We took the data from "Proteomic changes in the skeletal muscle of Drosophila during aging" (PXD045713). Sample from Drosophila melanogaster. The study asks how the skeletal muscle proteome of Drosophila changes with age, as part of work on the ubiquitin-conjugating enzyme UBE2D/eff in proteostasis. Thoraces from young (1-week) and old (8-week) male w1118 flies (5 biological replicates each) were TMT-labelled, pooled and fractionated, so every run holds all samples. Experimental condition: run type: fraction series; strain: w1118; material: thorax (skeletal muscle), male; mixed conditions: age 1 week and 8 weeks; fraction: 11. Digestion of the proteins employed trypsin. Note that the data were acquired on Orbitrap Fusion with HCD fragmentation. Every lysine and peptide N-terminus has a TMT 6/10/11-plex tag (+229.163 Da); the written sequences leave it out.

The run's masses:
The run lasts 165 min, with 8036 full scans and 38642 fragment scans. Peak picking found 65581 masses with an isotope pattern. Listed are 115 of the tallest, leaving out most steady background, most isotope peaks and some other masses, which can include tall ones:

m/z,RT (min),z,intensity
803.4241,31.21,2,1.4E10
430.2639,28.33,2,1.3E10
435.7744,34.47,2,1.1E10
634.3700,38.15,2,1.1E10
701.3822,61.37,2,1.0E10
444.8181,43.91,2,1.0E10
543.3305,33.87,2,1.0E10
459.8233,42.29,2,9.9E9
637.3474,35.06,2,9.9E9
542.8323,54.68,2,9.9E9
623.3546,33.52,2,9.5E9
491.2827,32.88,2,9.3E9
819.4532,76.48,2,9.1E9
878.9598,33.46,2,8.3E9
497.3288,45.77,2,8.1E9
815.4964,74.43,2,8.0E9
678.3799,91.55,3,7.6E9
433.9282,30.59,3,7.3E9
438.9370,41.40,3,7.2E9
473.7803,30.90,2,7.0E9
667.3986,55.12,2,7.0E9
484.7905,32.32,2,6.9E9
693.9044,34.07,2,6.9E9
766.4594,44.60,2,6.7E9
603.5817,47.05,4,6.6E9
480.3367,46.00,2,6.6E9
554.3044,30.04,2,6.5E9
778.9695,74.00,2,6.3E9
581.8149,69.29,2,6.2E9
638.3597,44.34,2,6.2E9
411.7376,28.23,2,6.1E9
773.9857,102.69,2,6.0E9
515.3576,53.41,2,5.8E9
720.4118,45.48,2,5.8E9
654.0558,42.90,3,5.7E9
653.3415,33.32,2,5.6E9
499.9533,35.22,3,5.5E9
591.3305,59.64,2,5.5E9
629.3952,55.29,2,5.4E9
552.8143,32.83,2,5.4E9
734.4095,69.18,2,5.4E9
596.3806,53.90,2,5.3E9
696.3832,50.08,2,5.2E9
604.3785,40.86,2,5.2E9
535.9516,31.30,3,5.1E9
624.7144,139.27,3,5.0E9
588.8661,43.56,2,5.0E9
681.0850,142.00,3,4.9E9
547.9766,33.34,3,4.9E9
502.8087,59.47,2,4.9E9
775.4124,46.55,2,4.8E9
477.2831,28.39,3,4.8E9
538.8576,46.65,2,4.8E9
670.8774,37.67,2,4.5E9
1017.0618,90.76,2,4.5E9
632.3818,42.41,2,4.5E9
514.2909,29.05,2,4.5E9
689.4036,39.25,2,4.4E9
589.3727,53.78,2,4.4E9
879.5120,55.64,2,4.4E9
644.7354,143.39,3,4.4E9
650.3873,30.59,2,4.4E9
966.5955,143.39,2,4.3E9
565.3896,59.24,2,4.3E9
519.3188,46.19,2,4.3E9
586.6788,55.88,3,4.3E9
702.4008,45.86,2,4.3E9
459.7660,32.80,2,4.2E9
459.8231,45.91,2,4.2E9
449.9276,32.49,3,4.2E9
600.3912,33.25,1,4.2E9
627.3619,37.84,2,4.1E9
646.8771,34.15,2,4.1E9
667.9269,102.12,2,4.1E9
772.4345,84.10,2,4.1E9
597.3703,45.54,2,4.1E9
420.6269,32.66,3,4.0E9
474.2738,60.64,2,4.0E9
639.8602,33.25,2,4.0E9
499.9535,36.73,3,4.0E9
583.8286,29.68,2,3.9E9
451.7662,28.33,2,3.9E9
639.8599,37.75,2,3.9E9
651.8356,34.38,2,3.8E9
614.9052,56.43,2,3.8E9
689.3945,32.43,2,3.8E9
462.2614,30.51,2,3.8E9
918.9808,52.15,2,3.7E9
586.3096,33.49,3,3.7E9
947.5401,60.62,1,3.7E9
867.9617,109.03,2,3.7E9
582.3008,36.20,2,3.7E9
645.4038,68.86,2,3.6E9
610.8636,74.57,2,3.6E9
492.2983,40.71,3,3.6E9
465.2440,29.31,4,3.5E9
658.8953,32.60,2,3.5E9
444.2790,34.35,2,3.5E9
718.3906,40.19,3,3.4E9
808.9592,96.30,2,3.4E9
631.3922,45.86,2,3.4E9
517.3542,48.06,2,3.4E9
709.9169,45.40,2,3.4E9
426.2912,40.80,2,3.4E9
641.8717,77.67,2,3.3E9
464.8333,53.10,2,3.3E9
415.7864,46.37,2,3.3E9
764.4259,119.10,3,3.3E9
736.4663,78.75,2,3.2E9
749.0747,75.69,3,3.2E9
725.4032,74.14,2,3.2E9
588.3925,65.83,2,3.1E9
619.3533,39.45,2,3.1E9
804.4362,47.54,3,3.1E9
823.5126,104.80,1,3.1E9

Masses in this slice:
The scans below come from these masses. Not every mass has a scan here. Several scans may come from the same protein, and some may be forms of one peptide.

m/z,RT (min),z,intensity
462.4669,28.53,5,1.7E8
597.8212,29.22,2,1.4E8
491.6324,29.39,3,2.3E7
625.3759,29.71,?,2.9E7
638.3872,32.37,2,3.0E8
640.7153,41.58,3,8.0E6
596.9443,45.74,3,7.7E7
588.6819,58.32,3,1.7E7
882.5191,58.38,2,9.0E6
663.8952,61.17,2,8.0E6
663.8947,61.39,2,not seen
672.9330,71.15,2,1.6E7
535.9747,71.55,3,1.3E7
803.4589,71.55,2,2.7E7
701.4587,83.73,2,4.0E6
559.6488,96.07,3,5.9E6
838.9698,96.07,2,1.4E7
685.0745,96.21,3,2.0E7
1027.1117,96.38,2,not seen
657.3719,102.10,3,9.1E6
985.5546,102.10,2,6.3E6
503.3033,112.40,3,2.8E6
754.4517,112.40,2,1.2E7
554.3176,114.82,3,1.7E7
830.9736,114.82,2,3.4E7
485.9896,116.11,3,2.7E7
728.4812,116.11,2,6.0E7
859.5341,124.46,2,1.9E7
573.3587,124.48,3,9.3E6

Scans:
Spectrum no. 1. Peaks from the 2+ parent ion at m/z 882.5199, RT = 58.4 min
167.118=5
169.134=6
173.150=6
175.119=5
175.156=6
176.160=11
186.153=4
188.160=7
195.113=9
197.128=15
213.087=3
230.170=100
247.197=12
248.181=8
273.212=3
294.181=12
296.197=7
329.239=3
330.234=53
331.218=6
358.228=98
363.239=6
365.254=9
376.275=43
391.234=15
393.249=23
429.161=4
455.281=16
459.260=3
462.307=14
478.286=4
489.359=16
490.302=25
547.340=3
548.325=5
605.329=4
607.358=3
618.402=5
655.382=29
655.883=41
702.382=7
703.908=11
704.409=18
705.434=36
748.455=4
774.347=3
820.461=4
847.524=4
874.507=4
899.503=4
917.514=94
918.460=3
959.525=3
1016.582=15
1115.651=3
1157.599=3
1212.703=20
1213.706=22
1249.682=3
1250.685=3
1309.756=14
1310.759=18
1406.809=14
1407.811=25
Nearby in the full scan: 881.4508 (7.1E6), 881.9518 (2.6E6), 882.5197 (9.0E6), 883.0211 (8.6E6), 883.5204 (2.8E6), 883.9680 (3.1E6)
Plausible peptides: {"QPPPVVPDSEIK": "99%"}
From: LD05679p (Lipt1, Q8SX78)
Interpreted peaks:
m/z 376.275: y1
m/z 489.359: y2
m/z 618.402: y3
m/z 705.434: y4
m/z 820.461: y5
m/z 917.514: y6
m/z 459.260: y6²⁺
m/z 1016.582: y7
m/z 1115.651: y8
m/z 1212.703: y9
m/z 1309.756: y10
m/z 655.382: y10²⁺
m/z 1406.809: y11
m/z 703.908: y11²⁺
m/z 358.228: b1
m/z 455.281: b2
m/z 748.455: b5
m/z 847.524: b6
m/z 899.503: y6-H2O
m/z 330.234: a1
m/z 167.118: internal PP-CO
m/z 169.134: internal PV-CO
m/z 195.113: internal PP
m/z 197.128: internal PV
m/z 213.087: internal PD
m/z 294.181: internal PPV
m/z 296.197: internal PVV
m/z 391.234: internal PPPV
m/z 393.249: internal PPVV
m/z 429.161: internal PDSE
m/z 490.302: internal PPPVV
m/z 605.329: internal PPVVPD
m/z 230.170: whole tag
m/z 655.883: y10²⁺ 13C
m/z 704.409: y11²⁺ 13C
m/z 1213.706: y9 13C
m/z 1310.759: y10 13C

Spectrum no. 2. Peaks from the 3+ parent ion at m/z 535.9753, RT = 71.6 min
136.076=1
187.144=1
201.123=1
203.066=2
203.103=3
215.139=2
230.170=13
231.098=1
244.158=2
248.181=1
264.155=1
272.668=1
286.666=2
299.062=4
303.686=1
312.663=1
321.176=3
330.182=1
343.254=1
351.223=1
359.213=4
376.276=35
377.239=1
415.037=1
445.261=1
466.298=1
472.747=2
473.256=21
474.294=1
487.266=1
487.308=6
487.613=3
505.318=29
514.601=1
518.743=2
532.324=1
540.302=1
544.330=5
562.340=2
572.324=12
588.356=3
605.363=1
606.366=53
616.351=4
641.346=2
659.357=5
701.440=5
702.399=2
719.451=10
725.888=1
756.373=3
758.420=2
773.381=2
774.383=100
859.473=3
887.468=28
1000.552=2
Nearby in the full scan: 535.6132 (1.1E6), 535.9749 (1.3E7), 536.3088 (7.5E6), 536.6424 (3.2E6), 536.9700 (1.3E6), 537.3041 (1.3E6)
Plausible peptides: {"ENVSDLLTEK": "99%"}
From: Autophagy-related protein 101 (Atg101, Q9VWQ1)
Interpreted peaks:
m/z 376.276: y1
m/z 505.318: y2
m/z 606.366: y3
m/z 303.686: y3²⁺
m/z 719.451: y4
m/z 359.213: b1
m/z 473.256: b2
m/z 572.324: b3
m/z 659.357: b4
m/z 774.383: b5
m/z 887.468: b6
m/z 1000.552: b7
m/z 487.308: y2-H2O
m/z 244.158: y2-H2O²⁺
m/z 588.356: y3-H2O
m/z 701.440: y4-H2O
m/z 351.223: y4-H2O²⁺
m/z 641.346: b4-H2O
m/z 756.373: b5-H2O
m/z 445.261: a2
m/z 544.330: a3
m/z 859.473: a6
m/z 187.144: internal LT-CO
m/z 203.066: internal SD
m/z 203.103: internal TE-CO
m/z 215.139: internal LT
m/z 231.098: internal TE
m/z 230.170: whole tag

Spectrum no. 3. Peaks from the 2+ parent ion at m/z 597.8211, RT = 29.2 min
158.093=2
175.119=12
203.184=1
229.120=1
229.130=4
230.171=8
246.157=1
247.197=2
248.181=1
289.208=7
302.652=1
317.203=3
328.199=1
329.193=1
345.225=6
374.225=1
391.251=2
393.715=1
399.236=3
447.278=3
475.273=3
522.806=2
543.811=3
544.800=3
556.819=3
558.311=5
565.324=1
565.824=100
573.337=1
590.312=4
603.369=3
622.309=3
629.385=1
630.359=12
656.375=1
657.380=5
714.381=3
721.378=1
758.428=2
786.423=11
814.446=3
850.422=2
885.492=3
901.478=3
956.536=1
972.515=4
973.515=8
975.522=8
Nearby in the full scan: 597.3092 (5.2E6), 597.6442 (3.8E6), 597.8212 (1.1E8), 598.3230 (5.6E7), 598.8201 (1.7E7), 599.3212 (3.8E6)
Plausible peptides: {"SGTM[+15.9949]VEVAR": "99%"}
From: GH08048p (Dmel\CG1774, Q9V9W4)
Interpreted peaks:
m/z 175.119: y1
m/z 246.157: y2
m/z 345.225: y3
m/z 573.337: y5
m/z 317.203: b1
m/z 374.225: b2
m/z 475.273: b3
m/z 622.309: b4
m/z 721.378: b5
m/z 850.422: b6
m/z 158.093: y1-NH3
m/z 229.130: y2-NH3
m/z 328.199: y3-NH3
m/z 656.375: y6-CH4SO
m/z 814.446: y8-CH4SO
m/z 558.311: b4-CH4SO
m/z 657.380: b5-CH4SO
m/z 786.423: b6-CH4SO
m/z 885.492: b7-CH4SO
m/z 289.208: a1
m/z 447.278: a3
m/z 565.824: prec-CH4SO²⁺
m/z 230.171: whole tag

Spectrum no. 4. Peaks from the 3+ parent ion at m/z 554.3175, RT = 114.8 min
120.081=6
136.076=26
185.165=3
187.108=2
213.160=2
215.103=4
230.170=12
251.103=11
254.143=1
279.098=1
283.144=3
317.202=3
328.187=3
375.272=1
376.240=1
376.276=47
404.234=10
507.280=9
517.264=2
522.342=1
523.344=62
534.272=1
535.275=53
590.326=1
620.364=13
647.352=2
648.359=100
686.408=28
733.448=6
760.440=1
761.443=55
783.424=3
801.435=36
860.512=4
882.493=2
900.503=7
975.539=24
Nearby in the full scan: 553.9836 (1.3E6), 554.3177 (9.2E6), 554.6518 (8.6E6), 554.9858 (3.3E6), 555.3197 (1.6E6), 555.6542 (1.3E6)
Plausible peptides: {"SSMLLVDYFK": "99%"}
From: IP20606p (CG33228-RA, B3DNG1)
Interpreted peaks:
m/z 376.276: y1
m/z 523.344: y2
m/z 686.408: y3
m/z 801.435: y4
m/z 900.503: y5
m/z 317.202: b1
m/z 404.234: b2
m/z 535.275: b3
m/z 648.359: b4
m/z 761.443: b5
m/z 860.512: b6
m/z 975.539: b7
m/z 783.424: y4-H2O
m/z 882.493: y5-H2O
m/z 517.264: b3-H2O
m/z 376.240: a2
m/z 507.280: a3
m/z 620.364: a4
m/z 733.448: a5
m/z 185.165: internal LV-CO
m/z 187.108: internal VD-CO
m/z 213.160: internal LV
m/z 215.103: internal VD
m/z 251.103: internal DY-CO
m/z 279.098: internal DY
m/z 328.187: internal LVD
m/z 120.081: Imm-F
m/z 136.076: Imm-Y
m/z 230.170: whole tag

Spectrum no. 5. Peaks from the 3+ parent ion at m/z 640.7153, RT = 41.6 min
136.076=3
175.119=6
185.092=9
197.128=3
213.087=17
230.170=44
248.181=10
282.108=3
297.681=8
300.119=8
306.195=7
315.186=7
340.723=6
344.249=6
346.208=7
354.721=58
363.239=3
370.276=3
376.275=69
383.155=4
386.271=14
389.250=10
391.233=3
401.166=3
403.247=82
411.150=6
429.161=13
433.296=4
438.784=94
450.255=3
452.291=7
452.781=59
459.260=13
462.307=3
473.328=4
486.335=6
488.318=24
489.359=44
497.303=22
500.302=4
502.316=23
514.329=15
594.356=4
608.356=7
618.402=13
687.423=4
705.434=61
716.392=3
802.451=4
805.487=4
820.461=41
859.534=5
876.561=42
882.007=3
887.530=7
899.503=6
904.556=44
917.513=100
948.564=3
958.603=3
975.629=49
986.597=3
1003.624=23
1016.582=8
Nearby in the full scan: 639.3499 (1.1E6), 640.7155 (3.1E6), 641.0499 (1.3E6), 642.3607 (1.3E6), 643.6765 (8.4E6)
Relative to scan 1, the neutral mass is about 156.10 Da heavier. Recurring here: scan 1's y1, y2, y3, y4, y5, y6, y6²⁺ and y7. Shifted by that mass: scan 1's b1 to 514.329 (b2 here), b5 to 904.556 (b6 here), b6 to 1003.624 (b7 here).
Plausible peptides: {"RQPPPVVPDSEIK": "99%"}
From: LD05679p (Lipt1, Q8SX78)
Interpreted peaks:
m/z 376.275: y1
m/z 489.359: y2
m/z 618.402: y3
m/z 705.434: y4
m/z 820.461: y5
m/z 917.513: y6
m/z 459.260: y6²⁺
m/z 1016.582: y7
m/z 386.271: b1
m/z 514.329: b2
m/z 306.195: b3²⁺
m/z 354.721: b4²⁺
m/z 805.487: b5
m/z 403.247: b5²⁺
m/z 904.556: b6
m/z 452.781: b6²⁺
m/z 1003.624: b7
m/z 502.316: b7²⁺
m/z 608.356: b9²⁺
m/z 716.392: b11²⁺
m/z 687.423: y4-H2O
m/z 802.451: y5-H2O
m/z 899.503: y6-H2O
m/z 450.255: y6-H2O²⁺
m/z 497.303: b2-NH3
m/z 594.356: b3-NH3
m/z 297.681: b3-NH3²⁺
m/z 346.208: b4-NH3²⁺
m/z 887.530: b6-NH3
m/z 986.597: b7-NH3
m/z 486.335: a2
m/z 876.561: a6
m/z 975.629: a7
m/z 185.092: internal PD-CO
m/z 197.128: internal PV
m/z 213.087: internal PD
m/z 282.108: internal PDS-H2O
m/z 300.119: internal PDS
m/z 391.233: internal PPPV
m/z 429.161: internal PDSE
m/z 230.170: whole tag

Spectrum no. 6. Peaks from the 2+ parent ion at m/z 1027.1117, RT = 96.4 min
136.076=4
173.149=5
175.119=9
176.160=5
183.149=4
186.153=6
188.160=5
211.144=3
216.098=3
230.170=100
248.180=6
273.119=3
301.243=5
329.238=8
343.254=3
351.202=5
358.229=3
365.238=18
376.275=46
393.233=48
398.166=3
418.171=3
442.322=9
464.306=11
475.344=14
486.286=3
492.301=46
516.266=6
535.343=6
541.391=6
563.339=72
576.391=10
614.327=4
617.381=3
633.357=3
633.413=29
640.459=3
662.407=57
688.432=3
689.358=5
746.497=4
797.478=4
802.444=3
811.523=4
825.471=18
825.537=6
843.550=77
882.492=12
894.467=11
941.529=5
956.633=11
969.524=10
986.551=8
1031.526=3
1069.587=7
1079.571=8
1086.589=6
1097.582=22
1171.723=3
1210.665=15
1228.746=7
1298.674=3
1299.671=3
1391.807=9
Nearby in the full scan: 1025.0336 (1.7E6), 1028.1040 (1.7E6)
Plausible peptides: {"YVAVYGSQLPIGTVK": "99%"}
From: IP20606p (CG33228-RA, B3DNG1)
Interpreted peaks:
m/z 376.275: y1
m/z 475.344: y2
m/z 576.391: y3
m/z 633.413: y4
m/z 746.497: y5
m/z 843.550: y6
m/z 956.633: y7
m/z 1171.723: y9
m/z 1228.746: y10
m/z 1391.807: y11
m/z 393.233: b1
m/z 492.301: b2
m/z 563.339: b3
m/z 662.407: b4
m/z 825.471: b5
m/z 882.492: b6
m/z 969.524: b7
m/z 1097.582: b8
m/z 1210.665: b9
m/z 825.537: y6-H2O
m/z 1079.571: b8-H2O
m/z 365.238: a1
m/z 464.306: a2
m/z 535.343: a3
m/z 797.478: a5
m/z 941.529: a7
m/z 1069.587: a8
m/z 183.149: internal LP-CO
m/z 211.144: internal LP
m/z 216.098: internal SQ
m/z 273.119: internal GSQ
m/z 136.076: Imm-Y
m/z 230.170: whole tag

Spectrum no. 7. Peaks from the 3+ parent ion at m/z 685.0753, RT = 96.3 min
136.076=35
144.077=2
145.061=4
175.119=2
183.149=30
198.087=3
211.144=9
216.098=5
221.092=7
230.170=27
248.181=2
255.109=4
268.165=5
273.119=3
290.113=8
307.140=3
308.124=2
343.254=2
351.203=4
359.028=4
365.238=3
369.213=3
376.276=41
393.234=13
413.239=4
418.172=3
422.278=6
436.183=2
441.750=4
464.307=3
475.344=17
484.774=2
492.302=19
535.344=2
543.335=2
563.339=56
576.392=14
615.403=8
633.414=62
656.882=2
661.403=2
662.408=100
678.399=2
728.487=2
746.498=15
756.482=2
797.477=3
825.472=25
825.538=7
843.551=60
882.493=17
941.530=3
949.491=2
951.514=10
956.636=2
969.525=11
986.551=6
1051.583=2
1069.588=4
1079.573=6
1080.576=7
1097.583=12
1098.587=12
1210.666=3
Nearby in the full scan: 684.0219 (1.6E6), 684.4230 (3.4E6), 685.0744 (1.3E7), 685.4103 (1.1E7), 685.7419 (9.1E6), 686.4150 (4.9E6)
Same neutral mass as scan 6, in a different charge state and at about the same time. Shared peaks include that scan's b9, y1, y2, y3, y4, y5, y6 and y7.
Plausible peptides: {"YVAVYGSQLPIGTVK": "99%"}
From: IP20606p (CG33228-RA, B3DNG1)
Interpreted peaks:
m/z 376.276: y1
m/z 475.344: y2
m/z 576.392: y3
m/z 633.414: y4
m/z 746.498: y5
m/z 843.551: y6
m/z 422.278: y6²⁺
m/z 956.636: y7
m/z 393.234: b1
m/z 492.302: b2
m/z 563.339: b3
m/z 662.408: b4
m/z 825.472: b5
m/z 882.493: b6
m/z 969.525: b7
m/z 1097.583: b8
m/z 1210.666: b9
m/z 615.403: y4-H2O
m/z 728.487: y5-H2O
m/z 825.538: y6-H2O
m/z 951.514: b7-H2O
m/z 1079.573: b8-H2O
m/z 365.238: a1
m/z 464.307: a2
m/z 535.344: a3
m/z 797.477: a5
m/z 941.530: a7
m/z 1069.588: a8
m/z 145.061: internal GS
m/z 183.149: internal LP-CO
m/z 198.087: internal SQ-H2O
m/z 211.144: internal LP
m/z 216.098: internal SQ
m/z 221.092: internal YG
m/z 255.109: internal GSQ-H2O
m/z 268.165: internal PIG
m/z 273.119: internal GSQ
m/z 290.113: internal YGS-H2O
m/z 308.124: internal YGS
m/z 369.213: internal PIGT
m/z 436.183: internal YGSQ
m/z 136.076: Imm-Y
m/z 230.170: whole tag
m/z 1080.576: b8-H2O 13C
m/z 1098.587: b8 13C

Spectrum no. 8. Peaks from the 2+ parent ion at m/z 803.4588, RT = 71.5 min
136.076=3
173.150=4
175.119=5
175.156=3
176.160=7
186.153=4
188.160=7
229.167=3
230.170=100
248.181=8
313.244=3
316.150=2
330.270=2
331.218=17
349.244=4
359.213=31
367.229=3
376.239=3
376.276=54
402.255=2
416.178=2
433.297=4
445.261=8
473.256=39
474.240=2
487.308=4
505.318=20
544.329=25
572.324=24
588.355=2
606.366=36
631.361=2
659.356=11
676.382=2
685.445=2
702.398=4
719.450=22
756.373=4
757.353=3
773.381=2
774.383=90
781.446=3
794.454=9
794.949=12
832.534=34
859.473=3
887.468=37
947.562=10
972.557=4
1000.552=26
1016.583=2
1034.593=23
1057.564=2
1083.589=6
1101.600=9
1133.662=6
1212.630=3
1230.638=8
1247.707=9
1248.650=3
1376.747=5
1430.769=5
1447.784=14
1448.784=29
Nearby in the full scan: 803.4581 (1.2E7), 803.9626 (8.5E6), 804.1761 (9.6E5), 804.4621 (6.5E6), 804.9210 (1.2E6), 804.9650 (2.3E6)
Same neutral mass as scan 2, in a different charge state and at about the same time. Recurring here: that scan's b4, b5, b6, b7, y1, y2, y3 and y4.
Plausible peptides: {"ENVSDLLTEK": "99%"}
From: Autophagy-related protein 101 (Atg101, Q9VWQ1)
Interpreted peaks:
m/z 376.276: y1
m/z 505.318: y2
m/z 606.366: y3
m/z 719.450: y4
m/z 832.534: y5
m/z 947.562: y6
m/z 1034.593: y7
m/z 1133.662: y8
m/z 1247.707: y9
m/z 359.213: b1
m/z 473.256: b2
m/z 572.324: b3
m/z 659.356: b4
m/z 774.383: b5
m/z 887.468: b6
m/z 1000.552: b7
m/z 1101.600: b8
m/z 1230.638: b9
m/z 487.308: y2-H2O
m/z 588.355: y3-H2O
m/z 1016.583: y7-H2O
m/z 756.373: b5-H2O
m/z 757.353: b5-NH3
m/z 1083.589: b8-H2O
m/z 1212.630: b9-H2O
m/z 331.218: a1
m/z 445.261: a2
m/z 544.329: a3
m/z 631.361: a4
m/z 859.473: a6
m/z 972.557: a7
m/z 794.454: prec-H2O²⁺
m/z 794.949: prec-NH3²⁺
m/z 316.150: internal SDL
m/z 416.178: internal NVSD
m/z 230.170: whole tag

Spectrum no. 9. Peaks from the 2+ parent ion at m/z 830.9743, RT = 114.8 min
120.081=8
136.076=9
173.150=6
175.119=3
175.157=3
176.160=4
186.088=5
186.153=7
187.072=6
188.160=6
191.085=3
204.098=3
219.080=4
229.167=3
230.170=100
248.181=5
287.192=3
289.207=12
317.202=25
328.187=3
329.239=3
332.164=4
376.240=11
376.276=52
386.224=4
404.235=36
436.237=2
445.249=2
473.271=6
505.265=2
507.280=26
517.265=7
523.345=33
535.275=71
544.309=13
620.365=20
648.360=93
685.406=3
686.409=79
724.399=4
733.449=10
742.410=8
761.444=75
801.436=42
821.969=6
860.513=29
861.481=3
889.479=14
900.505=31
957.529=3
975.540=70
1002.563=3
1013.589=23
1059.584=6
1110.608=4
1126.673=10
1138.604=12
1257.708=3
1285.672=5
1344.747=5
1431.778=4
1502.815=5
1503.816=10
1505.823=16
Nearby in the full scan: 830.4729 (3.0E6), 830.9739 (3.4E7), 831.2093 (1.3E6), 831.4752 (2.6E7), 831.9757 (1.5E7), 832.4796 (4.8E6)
Same neutral mass as scan 4, at another charge and at about the same time. Recurring here: scan 4's b5, b6, b7, y1, y2, y3, y4 and y5.
Plausible peptides: {"SSMLLVDYFK": "99%"}
From: IP20606p (CG33228-RA, B3DNG1)
Interpreted peaks:
m/z 376.276: y1
m/z 523.345: y2
m/z 686.409: y3
m/z 801.436: y4
m/z 900.505: y5
m/z 1013.589: y6
m/z 1126.673: y7
m/z 1257.708: y8
m/z 1344.747: y9
m/z 317.202: b1
m/z 404.235: b2
m/z 535.275: b3
m/z 648.360: b4
m/z 761.444: b5
m/z 860.513: b6
m/z 975.540: b7
m/z 1138.604: b8
m/z 1285.672: b9
m/z 386.224: b2-H2O
m/z 517.265: b3-H2O
m/z 957.529: b7-H2O
m/z 289.207: a1
m/z 376.240: a2
m/z 507.280: a3
m/z 620.365: a4
m/z 733.449: a5
m/z 1110.608: a8
m/z 821.969: prec-H2O²⁺
m/z 191.085: internal SM-CO
m/z 219.080: internal SM
m/z 328.187: internal LVD
m/z 332.164: internal SML
m/z 445.249: internal SMLL
m/z 120.081: Imm-F
m/z 136.076: Imm-Y
m/z 230.170: whole tag

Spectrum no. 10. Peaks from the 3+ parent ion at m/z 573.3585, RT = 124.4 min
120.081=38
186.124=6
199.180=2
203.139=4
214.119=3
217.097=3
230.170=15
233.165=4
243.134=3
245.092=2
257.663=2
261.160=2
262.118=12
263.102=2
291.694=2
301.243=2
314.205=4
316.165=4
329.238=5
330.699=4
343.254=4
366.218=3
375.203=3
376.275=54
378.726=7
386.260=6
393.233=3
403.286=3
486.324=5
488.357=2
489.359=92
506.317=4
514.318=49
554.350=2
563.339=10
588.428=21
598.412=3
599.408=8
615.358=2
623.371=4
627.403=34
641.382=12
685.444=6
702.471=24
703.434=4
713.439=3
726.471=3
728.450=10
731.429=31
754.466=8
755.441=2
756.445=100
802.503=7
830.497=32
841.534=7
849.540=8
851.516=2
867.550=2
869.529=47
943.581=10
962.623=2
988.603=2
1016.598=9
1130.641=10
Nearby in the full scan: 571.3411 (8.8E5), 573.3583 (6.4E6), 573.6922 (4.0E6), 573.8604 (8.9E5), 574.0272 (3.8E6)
Plausible peptides: {"VGQIELFNVLK": "99%"}
From: TBC1 domain family member whacked (wkd, Q9VGL8)
Interpreted peaks:
m/z 376.275: y1
m/z 489.359: y2
m/z 588.428: y3
m/z 702.471: y4
m/z 849.540: y5
m/z 962.623: y6
m/z 329.238: b1
m/z 386.260: b2
m/z 514.318: b3
m/z 627.403: b4
m/z 756.445: b5
m/z 869.529: b6
m/z 1016.598: b7
m/z 1130.641: b8
m/z 685.444: y4-NH3
m/z 851.516: b6-H2O
m/z 301.243: a1
m/z 486.324: a3
m/z 599.408: a4
m/z 728.450: a5
m/z 841.534: a6
m/z 988.603: a7
m/z 186.124: internal NV-CO
m/z 214.119: internal NV
m/z 233.165: internal LF-CO
m/z 243.134: internal IE
m/z 261.160: internal LF
m/z 262.118: internal FN
m/z 375.203: internal LFN
m/z 120.081: Imm-F
m/z 230.170: whole tag

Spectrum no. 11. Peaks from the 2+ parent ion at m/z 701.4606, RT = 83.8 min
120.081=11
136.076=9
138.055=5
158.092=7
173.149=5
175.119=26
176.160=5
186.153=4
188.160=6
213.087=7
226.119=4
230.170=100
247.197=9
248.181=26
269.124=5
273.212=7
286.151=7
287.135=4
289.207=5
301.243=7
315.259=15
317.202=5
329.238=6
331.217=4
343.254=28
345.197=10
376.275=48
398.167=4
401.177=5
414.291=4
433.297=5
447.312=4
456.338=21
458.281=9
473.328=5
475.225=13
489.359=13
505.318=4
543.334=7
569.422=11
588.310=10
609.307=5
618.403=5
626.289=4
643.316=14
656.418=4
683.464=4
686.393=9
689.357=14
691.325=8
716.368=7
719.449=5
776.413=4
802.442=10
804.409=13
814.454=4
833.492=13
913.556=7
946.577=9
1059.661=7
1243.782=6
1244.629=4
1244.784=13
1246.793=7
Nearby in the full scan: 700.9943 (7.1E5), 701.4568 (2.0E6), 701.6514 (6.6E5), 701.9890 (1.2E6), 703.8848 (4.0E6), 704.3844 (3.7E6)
Plausible peptides: {"LLINTELK": "99%"}
From: GH27401p (HPS1, Q7K3N1)
Interpreted peaks:
m/z 376.275: y1
m/z 489.359: y2
m/z 618.403: y3
m/z 719.449: y4
m/z 833.492: y5
m/z 946.577: y6
m/z 1059.661: y7
m/z 343.254: b1
m/z 456.338: b2
m/z 569.422: b3
m/z 683.464: b4
m/z 913.556: b6
m/z 315.259: a1
m/z 230.170: whole tag

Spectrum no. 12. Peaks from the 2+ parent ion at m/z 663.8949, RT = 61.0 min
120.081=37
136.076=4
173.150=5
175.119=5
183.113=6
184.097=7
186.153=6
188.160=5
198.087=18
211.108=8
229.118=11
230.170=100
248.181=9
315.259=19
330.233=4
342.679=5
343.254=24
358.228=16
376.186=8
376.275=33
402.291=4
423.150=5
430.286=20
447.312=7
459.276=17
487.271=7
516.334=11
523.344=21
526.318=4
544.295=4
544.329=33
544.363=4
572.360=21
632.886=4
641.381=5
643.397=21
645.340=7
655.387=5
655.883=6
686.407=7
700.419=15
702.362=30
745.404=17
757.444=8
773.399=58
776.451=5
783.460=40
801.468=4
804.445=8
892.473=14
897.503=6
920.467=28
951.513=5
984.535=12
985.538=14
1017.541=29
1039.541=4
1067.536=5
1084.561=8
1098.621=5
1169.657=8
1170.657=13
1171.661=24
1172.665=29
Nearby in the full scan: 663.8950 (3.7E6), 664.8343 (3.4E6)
Plausible peptides: {"LSNPYFK": "99%"}
From: Uncharacterized protein (Dmel\CG15386, Q9VQ88)
Interpreted peaks:
m/z 376.275: y1
m/z 523.344: y2
m/z 686.407: y3
m/z 783.460: y4
m/z 897.503: y5
m/z 984.535: y6
m/z 343.254: b1
m/z 430.286: b2
m/z 544.329: b3
m/z 641.381: b4
m/z 804.445: b5
m/z 951.513: b6
m/z 526.318: b3-H2O
m/z 315.259: a1
m/z 402.291: a2
m/z 516.334: a3
m/z 776.451: a5
m/z 655.387: prec-NH3²⁺
m/z 120.081: Imm-F
m/z 136.076: Imm-Y
m/z 230.170: whole tag
m/z 655.883: prec-NH3²⁺ 13C
m/z 985.538: y6 13C

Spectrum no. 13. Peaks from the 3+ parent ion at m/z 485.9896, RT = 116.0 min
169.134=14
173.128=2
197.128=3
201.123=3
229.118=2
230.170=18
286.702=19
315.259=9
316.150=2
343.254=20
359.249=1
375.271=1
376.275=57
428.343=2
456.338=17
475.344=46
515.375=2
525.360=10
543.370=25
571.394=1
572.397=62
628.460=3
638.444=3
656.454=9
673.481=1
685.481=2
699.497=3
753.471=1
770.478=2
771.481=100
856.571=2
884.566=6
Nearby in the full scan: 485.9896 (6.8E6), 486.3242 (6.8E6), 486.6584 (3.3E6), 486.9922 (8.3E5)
Plausible peptides: {"IISLDLPVK": "99%"}
From: Protein purity of essence (poe, Q9VLT5)
Interpreted peaks:
m/z 376.275: y1
m/z 475.344: y2
m/z 572.397: y3
m/z 286.702: y3²⁺
m/z 685.481: y4
m/z 343.254: b1
m/z 456.338: b2
m/z 543.370: b3
m/z 656.454: b4
m/z 771.481: b5
m/z 884.566: b6
m/z 359.249: y1-NH3
m/z 525.360: b3-H2O
m/z 638.444: b4-H2O
m/z 753.471: b5-H2O
m/z 315.259: a1
m/z 428.343: a2
m/z 515.375: a3
m/z 628.460: a4
m/z 856.571: a6
m/z 169.134: internal PV-CO
m/z 173.128: internal IS-CO
m/z 197.128: internal PV
m/z 201.123: internal IS
m/z 229.118: internal LD
m/z 316.150: internal SLD
m/z 230.170: whole tag

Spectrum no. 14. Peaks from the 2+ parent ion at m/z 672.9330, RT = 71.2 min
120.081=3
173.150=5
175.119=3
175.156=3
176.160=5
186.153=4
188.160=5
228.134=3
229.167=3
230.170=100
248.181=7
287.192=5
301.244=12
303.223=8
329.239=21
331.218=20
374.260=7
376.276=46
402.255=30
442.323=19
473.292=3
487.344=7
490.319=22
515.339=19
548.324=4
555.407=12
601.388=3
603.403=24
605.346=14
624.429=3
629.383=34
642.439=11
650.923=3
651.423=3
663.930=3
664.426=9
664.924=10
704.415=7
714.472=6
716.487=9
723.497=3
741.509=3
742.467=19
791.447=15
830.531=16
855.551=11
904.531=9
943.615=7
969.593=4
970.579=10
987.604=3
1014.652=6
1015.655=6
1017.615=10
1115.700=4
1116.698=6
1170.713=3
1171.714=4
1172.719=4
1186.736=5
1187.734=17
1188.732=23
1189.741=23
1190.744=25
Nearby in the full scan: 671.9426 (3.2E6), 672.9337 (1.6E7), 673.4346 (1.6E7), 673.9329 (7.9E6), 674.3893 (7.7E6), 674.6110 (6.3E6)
Plausible peptides: {"TAINILNK": "99%"}
From: RE14563p (Q6GKZ8)
Interpreted peaks:
m/z 376.276: y1
m/z 490.319: y2
m/z 603.403: y3
m/z 716.487: y4
m/z 830.531: y5
m/z 943.615: y6
m/z 1014.652: y7
m/z 331.218: b1
m/z 402.255: b2
m/z 515.339: b3
m/z 629.383: b4
m/z 742.467: b5
m/z 855.551: b6
m/z 969.593: b7
m/z 473.292: y2-NH3
m/z 303.223: a1
m/z 374.260: a2
m/z 487.344: a3
m/z 601.388: a4
m/z 714.472: a5
m/z 663.930: prec-H2O²⁺
m/z 664.426: prec-NH3²⁺
m/z 228.134: internal IN
m/z 230.170: whole tag
m/z 664.924: prec-NH3²⁺ 13C
m/z 1015.655: y7 13C
Likely interfering peptide: VLLSVGGDK, 2+, precursor 673.43. Ions: b2 442.323, y3 548.324, b3 555.407, y4 605.346, b4 642.439, y5 704.415, b5 741.509, y6 791.447, y7 904.531, b8 970.579, y8 1017.615

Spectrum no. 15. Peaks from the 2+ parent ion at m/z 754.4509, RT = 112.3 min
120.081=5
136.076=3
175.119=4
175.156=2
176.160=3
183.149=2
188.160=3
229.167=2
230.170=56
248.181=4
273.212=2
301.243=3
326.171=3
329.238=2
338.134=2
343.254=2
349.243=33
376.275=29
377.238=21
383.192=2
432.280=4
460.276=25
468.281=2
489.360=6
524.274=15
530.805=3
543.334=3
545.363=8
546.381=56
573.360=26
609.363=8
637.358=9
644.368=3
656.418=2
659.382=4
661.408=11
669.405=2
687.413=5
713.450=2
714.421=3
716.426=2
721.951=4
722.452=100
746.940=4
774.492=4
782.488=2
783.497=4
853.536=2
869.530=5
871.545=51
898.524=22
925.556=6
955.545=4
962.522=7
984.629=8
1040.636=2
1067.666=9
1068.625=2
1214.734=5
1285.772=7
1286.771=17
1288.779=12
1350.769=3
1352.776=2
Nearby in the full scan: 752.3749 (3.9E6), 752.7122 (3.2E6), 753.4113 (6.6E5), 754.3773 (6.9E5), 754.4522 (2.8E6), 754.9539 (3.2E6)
Plausible peptides: {"FM[+15.9949]LPLDGLK": "99%"}
From: Dynamin (shi, P27619)
Interpreted peaks:
m/z 376.275: y1
m/z 489.360: y2
m/z 546.381: y3
m/z 661.408: y4
m/z 774.492: y5
m/z 871.545: y6
m/z 984.629: y7
m/z 377.238: b1
m/z 524.274: b2
m/z 637.358: b3
m/z 962.522: b6
m/z 853.536: y6-H2O
m/z 1067.666: y8-CH4SO
m/z 460.276: b2-CH4SO
m/z 573.360: b3-CH4SO
m/z 783.497: b5-CH4SO
m/z 898.524: b6-CH4SO
m/z 955.545: b7-CH4SO
m/z 1068.625: b8-CH4SO
m/z 349.243: a1
m/z 609.363: a3
m/z 722.452: prec-CH4SO²⁺
m/z 326.171: internal PLD
m/z 383.192: internal PLDG
m/z 120.081: Imm-F
m/z 230.170: whole tag

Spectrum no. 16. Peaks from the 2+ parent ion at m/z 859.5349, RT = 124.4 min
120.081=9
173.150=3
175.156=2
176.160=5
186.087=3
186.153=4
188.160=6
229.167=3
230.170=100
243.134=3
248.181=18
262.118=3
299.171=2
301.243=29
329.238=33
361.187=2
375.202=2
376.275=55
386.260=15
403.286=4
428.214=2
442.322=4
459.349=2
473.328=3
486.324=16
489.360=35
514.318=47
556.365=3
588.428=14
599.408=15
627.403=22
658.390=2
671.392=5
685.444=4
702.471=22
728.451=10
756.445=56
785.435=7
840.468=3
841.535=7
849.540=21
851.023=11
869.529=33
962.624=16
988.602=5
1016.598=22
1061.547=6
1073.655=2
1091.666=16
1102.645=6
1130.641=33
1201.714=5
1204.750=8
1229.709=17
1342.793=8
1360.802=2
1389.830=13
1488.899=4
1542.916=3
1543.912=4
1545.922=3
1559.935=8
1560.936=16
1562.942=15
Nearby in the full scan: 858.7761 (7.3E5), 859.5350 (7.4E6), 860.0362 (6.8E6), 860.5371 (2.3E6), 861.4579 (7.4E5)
Same neutral mass as scan 10, at another charge and at about the same time. Shared peaks include that scan's b7, b8, y1, y2, y3, y4, y5 and y6.
Plausible peptides: {"VGQIELFNVLK": "99%"}
From: TBC1 domain family member whacked (wkd, Q9VGL8)
Interpreted peaks:
m/z 376.275: y1
m/z 489.360: y2
m/z 588.428: y3
m/z 702.471: y4
m/z 849.540: y5
m/z 962.624: y6
m/z 1091.666: y7
m/z 1204.750: y8
m/z 1389.830: y10
m/z 329.238: b1
m/z 386.260: b2
m/z 514.318: b3
m/z 627.403: b4
m/z 756.445: b5
m/z 869.529: b6
m/z 1016.598: b7
m/z 1130.641: b8
m/z 1229.709: b9
m/z 1342.793: b10
m/z 685.444: y4-NH3
m/z 1073.655: y7-H2O
m/z 658.390: y9-NH3²⁺
m/z 301.243: a1
m/z 486.324: a3
m/z 599.408: a4
m/z 728.451: a5
m/z 841.535: a6
m/z 988.602: a7
m/z 1102.645: a8
m/z 1201.714: a9
m/z 851.023: prec-NH3²⁺
m/z 186.087: internal GQ
m/z 243.134: internal IE
m/z 262.118: internal FN
m/z 299.171: internal GQI
m/z 361.187: internal FNV
m/z 375.202: internal LFN
m/z 428.214: internal GQIE
m/z 120.081: Imm-F
m/z 230.170: whole tag

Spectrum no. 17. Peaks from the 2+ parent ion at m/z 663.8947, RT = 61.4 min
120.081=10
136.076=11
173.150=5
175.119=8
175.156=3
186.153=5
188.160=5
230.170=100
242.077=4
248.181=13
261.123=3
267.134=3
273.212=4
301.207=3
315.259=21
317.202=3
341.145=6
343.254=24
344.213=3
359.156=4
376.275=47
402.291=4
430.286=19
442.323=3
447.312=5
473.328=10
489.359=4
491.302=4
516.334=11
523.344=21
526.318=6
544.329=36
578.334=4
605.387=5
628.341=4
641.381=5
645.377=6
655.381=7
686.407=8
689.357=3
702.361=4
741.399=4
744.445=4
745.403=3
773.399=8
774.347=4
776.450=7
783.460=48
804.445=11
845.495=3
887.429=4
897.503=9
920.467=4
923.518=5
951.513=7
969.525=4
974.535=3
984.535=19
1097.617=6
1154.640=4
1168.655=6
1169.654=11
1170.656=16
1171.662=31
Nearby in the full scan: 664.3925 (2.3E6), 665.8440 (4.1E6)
Same precursor as scan 12 and at about the same time. The peaks in common include scan 12's b5, b6, y1, y2, y3, y4, y5 and y6.
Plausible peptides: {"LSNPYFK": "99%"}
From: Uncharacterized protein (Dmel\CG15386, Q9VQ88)
Interpreted peaks:
m/z 376.275: y1
m/z 523.344: y2
m/z 686.407: y3
m/z 783.460: y4
m/z 897.503: y5
m/z 984.535: y6
m/z 343.254: b1
m/z 430.286: b2
m/z 544.329: b3
m/z 641.381: b4
m/z 804.445: b5
m/z 951.513: b6
m/z 526.318: b3-H2O
m/z 315.259: a1
m/z 402.291: a2
m/z 516.334: a3
m/z 776.450: a5
m/z 923.518: a6
m/z 655.381: prec-NH3²⁺
m/z 261.123: internal PY
m/z 120.081: Imm-F
m/z 136.076: Imm-Y
m/z 230.170: whole tag

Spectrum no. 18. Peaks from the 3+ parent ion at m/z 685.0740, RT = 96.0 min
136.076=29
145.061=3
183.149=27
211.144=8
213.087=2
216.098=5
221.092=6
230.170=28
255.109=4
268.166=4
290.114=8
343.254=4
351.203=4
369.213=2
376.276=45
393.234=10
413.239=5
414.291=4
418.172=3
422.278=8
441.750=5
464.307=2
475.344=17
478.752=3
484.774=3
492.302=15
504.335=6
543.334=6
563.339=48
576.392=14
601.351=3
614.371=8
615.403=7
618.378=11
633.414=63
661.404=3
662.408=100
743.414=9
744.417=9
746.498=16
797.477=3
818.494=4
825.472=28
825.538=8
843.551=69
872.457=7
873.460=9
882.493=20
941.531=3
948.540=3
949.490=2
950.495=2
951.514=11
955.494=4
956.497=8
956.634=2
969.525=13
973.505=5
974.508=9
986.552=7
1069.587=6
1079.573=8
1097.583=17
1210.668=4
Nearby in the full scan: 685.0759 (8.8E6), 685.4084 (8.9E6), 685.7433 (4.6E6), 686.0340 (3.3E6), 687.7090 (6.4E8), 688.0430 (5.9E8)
Same precursor as scan 7 and at about the same time. Recurring here: scan 7's y1, y2, y3, y4, y5, y6, y6²⁺ and y7.
Plausible peptides: {"YVAVYGSQLPIGTVK": "99%"}
From: IP20606p (CG33228-RA, B3DNG1)
Interpreted peaks:
m/z 376.276: y1
m/z 475.344: y2
m/z 576.392: y3
m/z 633.414: y4
m/z 746.498: y5
m/z 843.551: y6
m/z 422.278: y6²⁺
m/z 956.634: y7
m/z 393.234: b1
m/z 492.302: b2
m/z 563.339: b3
m/z 662.408: b4
m/z 825.472: b5
m/z 882.493: b6
m/z 969.525: b7
m/z 1097.583: b8
m/z 1210.668: b9
m/z 615.403: y4-H2O
m/z 825.538: y6-H2O
m/z 951.514: b7-H2O
m/z 1079.573: b8-H2O
m/z 464.307: a2
m/z 797.477: a5
m/z 941.531: a7
m/z 1069.587: a8
m/z 145.061: internal GS
m/z 183.149: internal LP-CO
m/z 211.144: internal LP
m/z 216.098: internal SQ
m/z 221.092: internal YG
m/z 268.166: internal PIG
m/z 369.213: internal PIGT
m/z 136.076: Imm-Y
m/z 230.170: whole tag

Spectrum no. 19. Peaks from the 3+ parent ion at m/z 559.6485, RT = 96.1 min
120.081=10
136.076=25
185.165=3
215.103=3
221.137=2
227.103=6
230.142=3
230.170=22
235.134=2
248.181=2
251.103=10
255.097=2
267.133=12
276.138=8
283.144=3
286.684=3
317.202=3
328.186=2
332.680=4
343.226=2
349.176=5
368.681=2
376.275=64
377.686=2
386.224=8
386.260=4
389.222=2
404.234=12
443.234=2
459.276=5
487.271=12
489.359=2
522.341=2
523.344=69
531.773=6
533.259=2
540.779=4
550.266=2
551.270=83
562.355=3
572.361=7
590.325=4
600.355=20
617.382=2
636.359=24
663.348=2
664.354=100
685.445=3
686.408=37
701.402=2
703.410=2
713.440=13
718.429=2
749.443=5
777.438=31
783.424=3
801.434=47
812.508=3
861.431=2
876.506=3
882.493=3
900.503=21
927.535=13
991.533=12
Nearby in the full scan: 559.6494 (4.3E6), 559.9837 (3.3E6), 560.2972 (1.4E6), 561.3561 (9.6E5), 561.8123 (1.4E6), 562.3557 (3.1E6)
Relative to scan 9, this peptide measures about 15.99 Da heavier. The peaks in common include that scan's b1, b2, y1, y2, y3, y4 and y5. Moved by the same mass: scan 9's b3 to 551.270, b4 to 664.354, b5 to 777.438, b6 to 876.506, b7 to 991.533.
Plausible peptides: {"SSM[+15.9949]LLVDYFK": "99%"}
From: IP20606p (CG33228-RA, B3DNG1)
Interpreted peaks:
m/z 376.275: y1
m/z 523.344: y2
m/z 686.408: y3
m/z 801.434: y4
m/z 900.503: y5
m/z 317.202: b1
m/z 404.234: b2
m/z 551.270: b3
m/z 664.354: b4
m/z 777.438: b5
m/z 876.506: b6
m/z 991.533: b7
m/z 783.424: y4-H2O
m/z 882.493: y5-H2O
m/z 386.224: b2-H2O
m/z 487.271: b3-CH4SO
m/z 533.259: b3-H2O
m/z 600.355: b4-CH4SO
m/z 713.440: b5-CH4SO
m/z 812.508: b6-CH4SO
m/z 927.535: b7-CH4SO
m/z 636.359: a4
m/z 749.443: a5
m/z 215.103: internal VD
m/z 328.186: internal LVD
m/z 120.081: Imm-F
m/z 136.076: Imm-Y
m/z 230.170: whole tag

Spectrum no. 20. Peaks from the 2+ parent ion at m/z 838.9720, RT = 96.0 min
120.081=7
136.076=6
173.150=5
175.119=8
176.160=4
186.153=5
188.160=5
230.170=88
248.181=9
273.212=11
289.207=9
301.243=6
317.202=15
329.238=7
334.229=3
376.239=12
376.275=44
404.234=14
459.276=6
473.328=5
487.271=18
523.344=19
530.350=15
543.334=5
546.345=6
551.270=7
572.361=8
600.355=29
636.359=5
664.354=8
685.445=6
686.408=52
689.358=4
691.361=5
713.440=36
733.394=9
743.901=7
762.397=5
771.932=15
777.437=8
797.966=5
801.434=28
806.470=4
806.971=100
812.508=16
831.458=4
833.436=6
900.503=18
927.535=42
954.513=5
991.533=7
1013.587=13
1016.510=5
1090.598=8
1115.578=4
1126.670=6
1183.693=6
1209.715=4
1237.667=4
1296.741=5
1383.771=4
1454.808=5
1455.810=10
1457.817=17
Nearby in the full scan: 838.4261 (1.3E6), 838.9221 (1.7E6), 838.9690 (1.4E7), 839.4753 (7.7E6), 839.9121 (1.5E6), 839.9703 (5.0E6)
The same neutral mass as scan 19, in a different charge state and at about the same time. Shared peaks include scan 19's b4, b5, b7, y1, y2, y3, y4 and y5.
Plausible peptides: {"SSM[+15.9949]LLVDYFK": "99%"}
From: IP20606p (CG33228-RA, B3DNG1)
Interpreted peaks:
m/z 376.275: y1
m/z 523.344: y2
m/z 686.408: y3
m/z 801.434: y4
m/z 900.503: y5
m/z 1013.587: y6
m/z 1126.670: y7
m/z 317.202: b1
m/z 404.234: b2
m/z 551.270: b3
m/z 664.354: b4
m/z 777.437: b5
m/z 991.533: b7
m/z 1209.715: y8-CH4SO
m/z 1296.741: y9-CH4SO
m/z 487.271: b3-CH4SO
m/z 600.355: b4-CH4SO
m/z 713.440: b5-CH4SO
m/z 812.508: b6-CH4SO
m/z 927.535: b7-CH4SO
m/z 1090.598: b8-CH4SO
m/z 1237.667: b9-CH4SO
m/z 289.207: a1
m/z 376.239: a2
m/z 636.359: a4
m/z 806.971: prec-CH4SO²⁺
m/z 120.081: Imm-F
m/z 136.076: Imm-Y
m/z 230.170: whole tag

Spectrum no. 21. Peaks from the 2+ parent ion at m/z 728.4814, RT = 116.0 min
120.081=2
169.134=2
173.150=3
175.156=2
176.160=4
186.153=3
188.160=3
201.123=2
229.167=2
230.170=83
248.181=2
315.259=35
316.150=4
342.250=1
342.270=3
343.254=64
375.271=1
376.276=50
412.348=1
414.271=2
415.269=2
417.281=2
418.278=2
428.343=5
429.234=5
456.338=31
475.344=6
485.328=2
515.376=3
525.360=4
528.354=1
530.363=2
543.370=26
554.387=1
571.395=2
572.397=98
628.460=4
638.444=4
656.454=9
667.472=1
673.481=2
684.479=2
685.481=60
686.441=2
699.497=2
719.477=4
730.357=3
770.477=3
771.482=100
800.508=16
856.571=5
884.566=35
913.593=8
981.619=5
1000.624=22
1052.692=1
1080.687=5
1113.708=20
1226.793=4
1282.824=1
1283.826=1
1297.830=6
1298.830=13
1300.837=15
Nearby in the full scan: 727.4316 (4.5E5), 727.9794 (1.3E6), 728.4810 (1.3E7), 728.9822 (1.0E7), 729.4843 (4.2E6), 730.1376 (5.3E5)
The same neutral mass as scan 13, in a different charge state and at about the same time. Recurring here: that scan's b3, b4, b5, b6, y1, y2, y3 and y4.
Plausible peptides: {"IISLDLPVK": "99%"}
From: Protein purity of essence (poe, Q9VLT5)
Interpreted peaks:
m/z 376.276: y1
m/z 475.344: y2
m/z 572.397: y3
m/z 685.481: y4
m/z 800.508: y5
m/z 913.593: y6
m/z 1000.624: y7
m/z 1113.708: y8
m/z 343.254: b1
m/z 456.338: b2
m/z 543.370: b3
m/z 656.454: b4
m/z 771.482: b5
m/z 884.566: b6
m/z 981.619: b7
m/z 1080.687: b8
m/z 554.387: y3-H2O
m/z 667.472: y4-H2O
m/z 525.360: b3-H2O
m/z 638.444: b4-H2O
m/z 315.259: a1
m/z 428.343: a2
m/z 515.376: a3
m/z 628.460: a4
m/z 856.571: a6
m/z 1052.692: a8
m/z 719.477: prec-H2O²⁺
m/z 201.123: internal IS
m/z 316.150: internal SLD
m/z 429.234: internal ISLD
m/z 230.170: whole tag

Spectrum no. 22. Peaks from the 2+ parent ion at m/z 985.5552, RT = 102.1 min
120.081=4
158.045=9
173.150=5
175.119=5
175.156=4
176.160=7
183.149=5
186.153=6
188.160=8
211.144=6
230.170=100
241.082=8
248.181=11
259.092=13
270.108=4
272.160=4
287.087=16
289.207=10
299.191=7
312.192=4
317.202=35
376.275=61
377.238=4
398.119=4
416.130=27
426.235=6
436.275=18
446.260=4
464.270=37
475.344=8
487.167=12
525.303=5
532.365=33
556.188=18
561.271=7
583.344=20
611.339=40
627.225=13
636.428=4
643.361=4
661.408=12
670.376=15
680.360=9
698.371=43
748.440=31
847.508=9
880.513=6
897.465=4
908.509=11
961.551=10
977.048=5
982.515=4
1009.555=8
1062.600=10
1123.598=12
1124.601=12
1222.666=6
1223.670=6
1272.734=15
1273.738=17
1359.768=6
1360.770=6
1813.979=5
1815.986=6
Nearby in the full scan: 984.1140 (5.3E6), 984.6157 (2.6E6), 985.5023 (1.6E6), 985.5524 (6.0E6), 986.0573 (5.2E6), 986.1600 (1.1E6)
Plausible peptides: {"SFFSPLTNVSEGVK": "99%"}
From: Protein purity of essence (poe, Q9VLT5)
Interpreted peaks:
m/z 376.275: y1
m/z 475.344: y2
m/z 532.365: y3
m/z 661.408: y4
m/z 748.440: y5
m/z 847.508: y6
m/z 961.551: y7
m/z 1062.600: y8
m/z 1272.734: y10
m/z 1359.768: y11
m/z 317.202: b1
m/z 464.270: b2
m/z 611.339: b3
m/z 698.371: b4
m/z 908.509: b6
m/z 1009.555: b7
m/z 1123.598: b8
m/z 1222.666: b9
m/z 446.260: b2-H2O
m/z 680.360: b4-H2O
m/z 289.207: a1
m/z 436.275: a2
m/z 583.344: a3
m/z 670.376: a4
m/z 880.513: a6
m/z 977.048: prec-NH3²⁺
m/z 183.149: internal PL-CO
m/z 211.144: internal PL
m/z 312.192: internal PLT
m/z 426.235: internal PLTN
m/z 525.303: internal PLTNV
m/z 120.081: Imm-F
m/z 230.170: whole tag
m/z 1124.601: b8 13C
m/z 1223.670: b9 13C
m/z 1273.738: y10 13C
m/z 1360.770: y11 13C

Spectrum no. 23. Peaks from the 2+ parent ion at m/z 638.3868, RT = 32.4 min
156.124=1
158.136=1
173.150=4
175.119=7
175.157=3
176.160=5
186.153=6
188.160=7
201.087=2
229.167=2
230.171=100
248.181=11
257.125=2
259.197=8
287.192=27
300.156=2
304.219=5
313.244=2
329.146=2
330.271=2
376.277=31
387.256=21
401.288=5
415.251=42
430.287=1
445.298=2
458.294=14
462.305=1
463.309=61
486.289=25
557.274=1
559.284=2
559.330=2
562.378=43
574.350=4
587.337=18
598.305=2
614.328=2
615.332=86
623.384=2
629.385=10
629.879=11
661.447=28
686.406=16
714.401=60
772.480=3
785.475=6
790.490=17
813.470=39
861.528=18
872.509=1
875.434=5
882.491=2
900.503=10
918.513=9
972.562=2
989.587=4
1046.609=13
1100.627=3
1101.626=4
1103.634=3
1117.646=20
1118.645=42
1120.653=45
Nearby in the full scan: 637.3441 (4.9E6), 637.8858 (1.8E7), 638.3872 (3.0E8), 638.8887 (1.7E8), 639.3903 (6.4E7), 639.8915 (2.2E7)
Plausible peptides: {"GQAEVVSK": "99%"}
From: Ribosome-releasing factor 2, mitochondrial (mRRF2, Q9VCX4)
Interpreted peaks:
m/z 376.277: y1
m/z 463.309: y2
m/z 562.378: y3
m/z 661.447: y4
m/z 790.490: y5
m/z 861.528: y6
m/z 989.587: y7
m/z 287.192: b1
m/z 415.251: b2
m/z 486.289: b3
m/z 615.332: b4
m/z 714.401: b5
m/z 813.470: b6
m/z 900.503: b7
m/z 445.298: y2-H2O
m/z 772.480: y5-H2O
m/z 972.562: y7-NH3
m/z 598.305: b4-NH3
m/z 882.491: b7-H2O
m/z 259.197: a1
m/z 387.256: a2
m/z 458.294: a3
m/z 587.337: a4
m/z 686.406: a5
m/z 785.475: a6
m/z 872.509: a7
m/z 629.385: prec-H2O²⁺
m/z 629.879: prec-NH3²⁺
m/z 201.087: internal AE
m/z 300.156: internal AEV
m/z 329.146: internal QAE
m/z 230.171: whole tag

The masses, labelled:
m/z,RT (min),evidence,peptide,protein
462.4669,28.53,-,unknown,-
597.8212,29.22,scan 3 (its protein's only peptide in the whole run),SGTM[+15.9949]VEVAR,GH08048p (Q9V9W4) (rests on one peptide)
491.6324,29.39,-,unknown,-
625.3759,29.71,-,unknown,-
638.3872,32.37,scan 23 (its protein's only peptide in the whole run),GQAEVVSK,mRRF2 (rests on one peptide)
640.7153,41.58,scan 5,RQPPPVVPDSEIK,Lipt1
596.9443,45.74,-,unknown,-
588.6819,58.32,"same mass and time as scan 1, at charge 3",QPPPVVPDSEIK,Lipt1
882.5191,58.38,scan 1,QPPPVVPDSEIK,Lipt1
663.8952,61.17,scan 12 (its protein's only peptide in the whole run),LSNPYFK,Uncharacterized protein (Q9VQ88) (rests on one peptide)
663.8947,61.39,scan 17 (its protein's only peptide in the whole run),LSNPYFK,Uncharacterized protein (Q9VQ88) (rests on one peptide)
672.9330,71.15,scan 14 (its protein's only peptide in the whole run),TAINILNK,RE14563p (Q6GKZ8) (rests on one peptide)
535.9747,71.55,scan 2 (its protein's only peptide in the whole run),ENVSDLLTEK,Atg101 (rests on one peptide)
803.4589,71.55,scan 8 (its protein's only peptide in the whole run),ENVSDLLTEK,Atg101 (rests on one peptide)
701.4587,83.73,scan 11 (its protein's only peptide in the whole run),LLINTELK,HPS1 (rests on one peptide)
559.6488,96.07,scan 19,SSM[+15.9949]LLVDYFK,IP20606p (B3DNG1)
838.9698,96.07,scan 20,SSM[+15.9949]LLVDYFK,IP20606p (B3DNG1)
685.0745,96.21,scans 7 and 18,YVAVYGSQLPIGTVK,IP20606p (B3DNG1)
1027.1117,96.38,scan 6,YVAVYGSQLPIGTVK,IP20606p (B3DNG1)
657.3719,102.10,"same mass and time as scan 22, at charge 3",SFFSPLTNVSEGVK,poe
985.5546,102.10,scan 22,SFFSPLTNVSEGVK,poe
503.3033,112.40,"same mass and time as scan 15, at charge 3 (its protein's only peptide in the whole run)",FM[+15.9949]LPLDGLK,shi (rests on one peptide)
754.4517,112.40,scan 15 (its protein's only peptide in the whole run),FM[+15.9949]LPLDGLK,shi (rests on one peptide)
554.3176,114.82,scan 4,SSMLLVDYFK,IP20606p (B3DNG1)
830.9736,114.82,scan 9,SSMLLVDYFK,IP20606p (B3DNG1)
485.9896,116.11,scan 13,IISLDLPVK,poe
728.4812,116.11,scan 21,IISLDLPVK,poe
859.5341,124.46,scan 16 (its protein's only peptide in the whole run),VGQIELFNVLK,wkd (rests on one peptide)
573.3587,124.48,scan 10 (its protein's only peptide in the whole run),VGQIELFNVLK,wkd (rests on one peptide)

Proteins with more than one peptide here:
- Scans 1 and 5: 2 peptides of LD05679p (Lipt1, Q8SX78). These scans cover residues 45-57 of its 396 residues.
- Scans 4, 6, 7, 9, 18, 19 and 20: 2 peptides of IP20606p (CG33228-RA, B3DNG1). These scans cover residues 151-165 and 194-203 of its 218 residues.
- Scans 13, 21 and 22: 2 peptides of Protein purity of essence (poe, Q9VLT5). These scans cover residues 2259-2272 and 4540-4548 of its 5322 residues.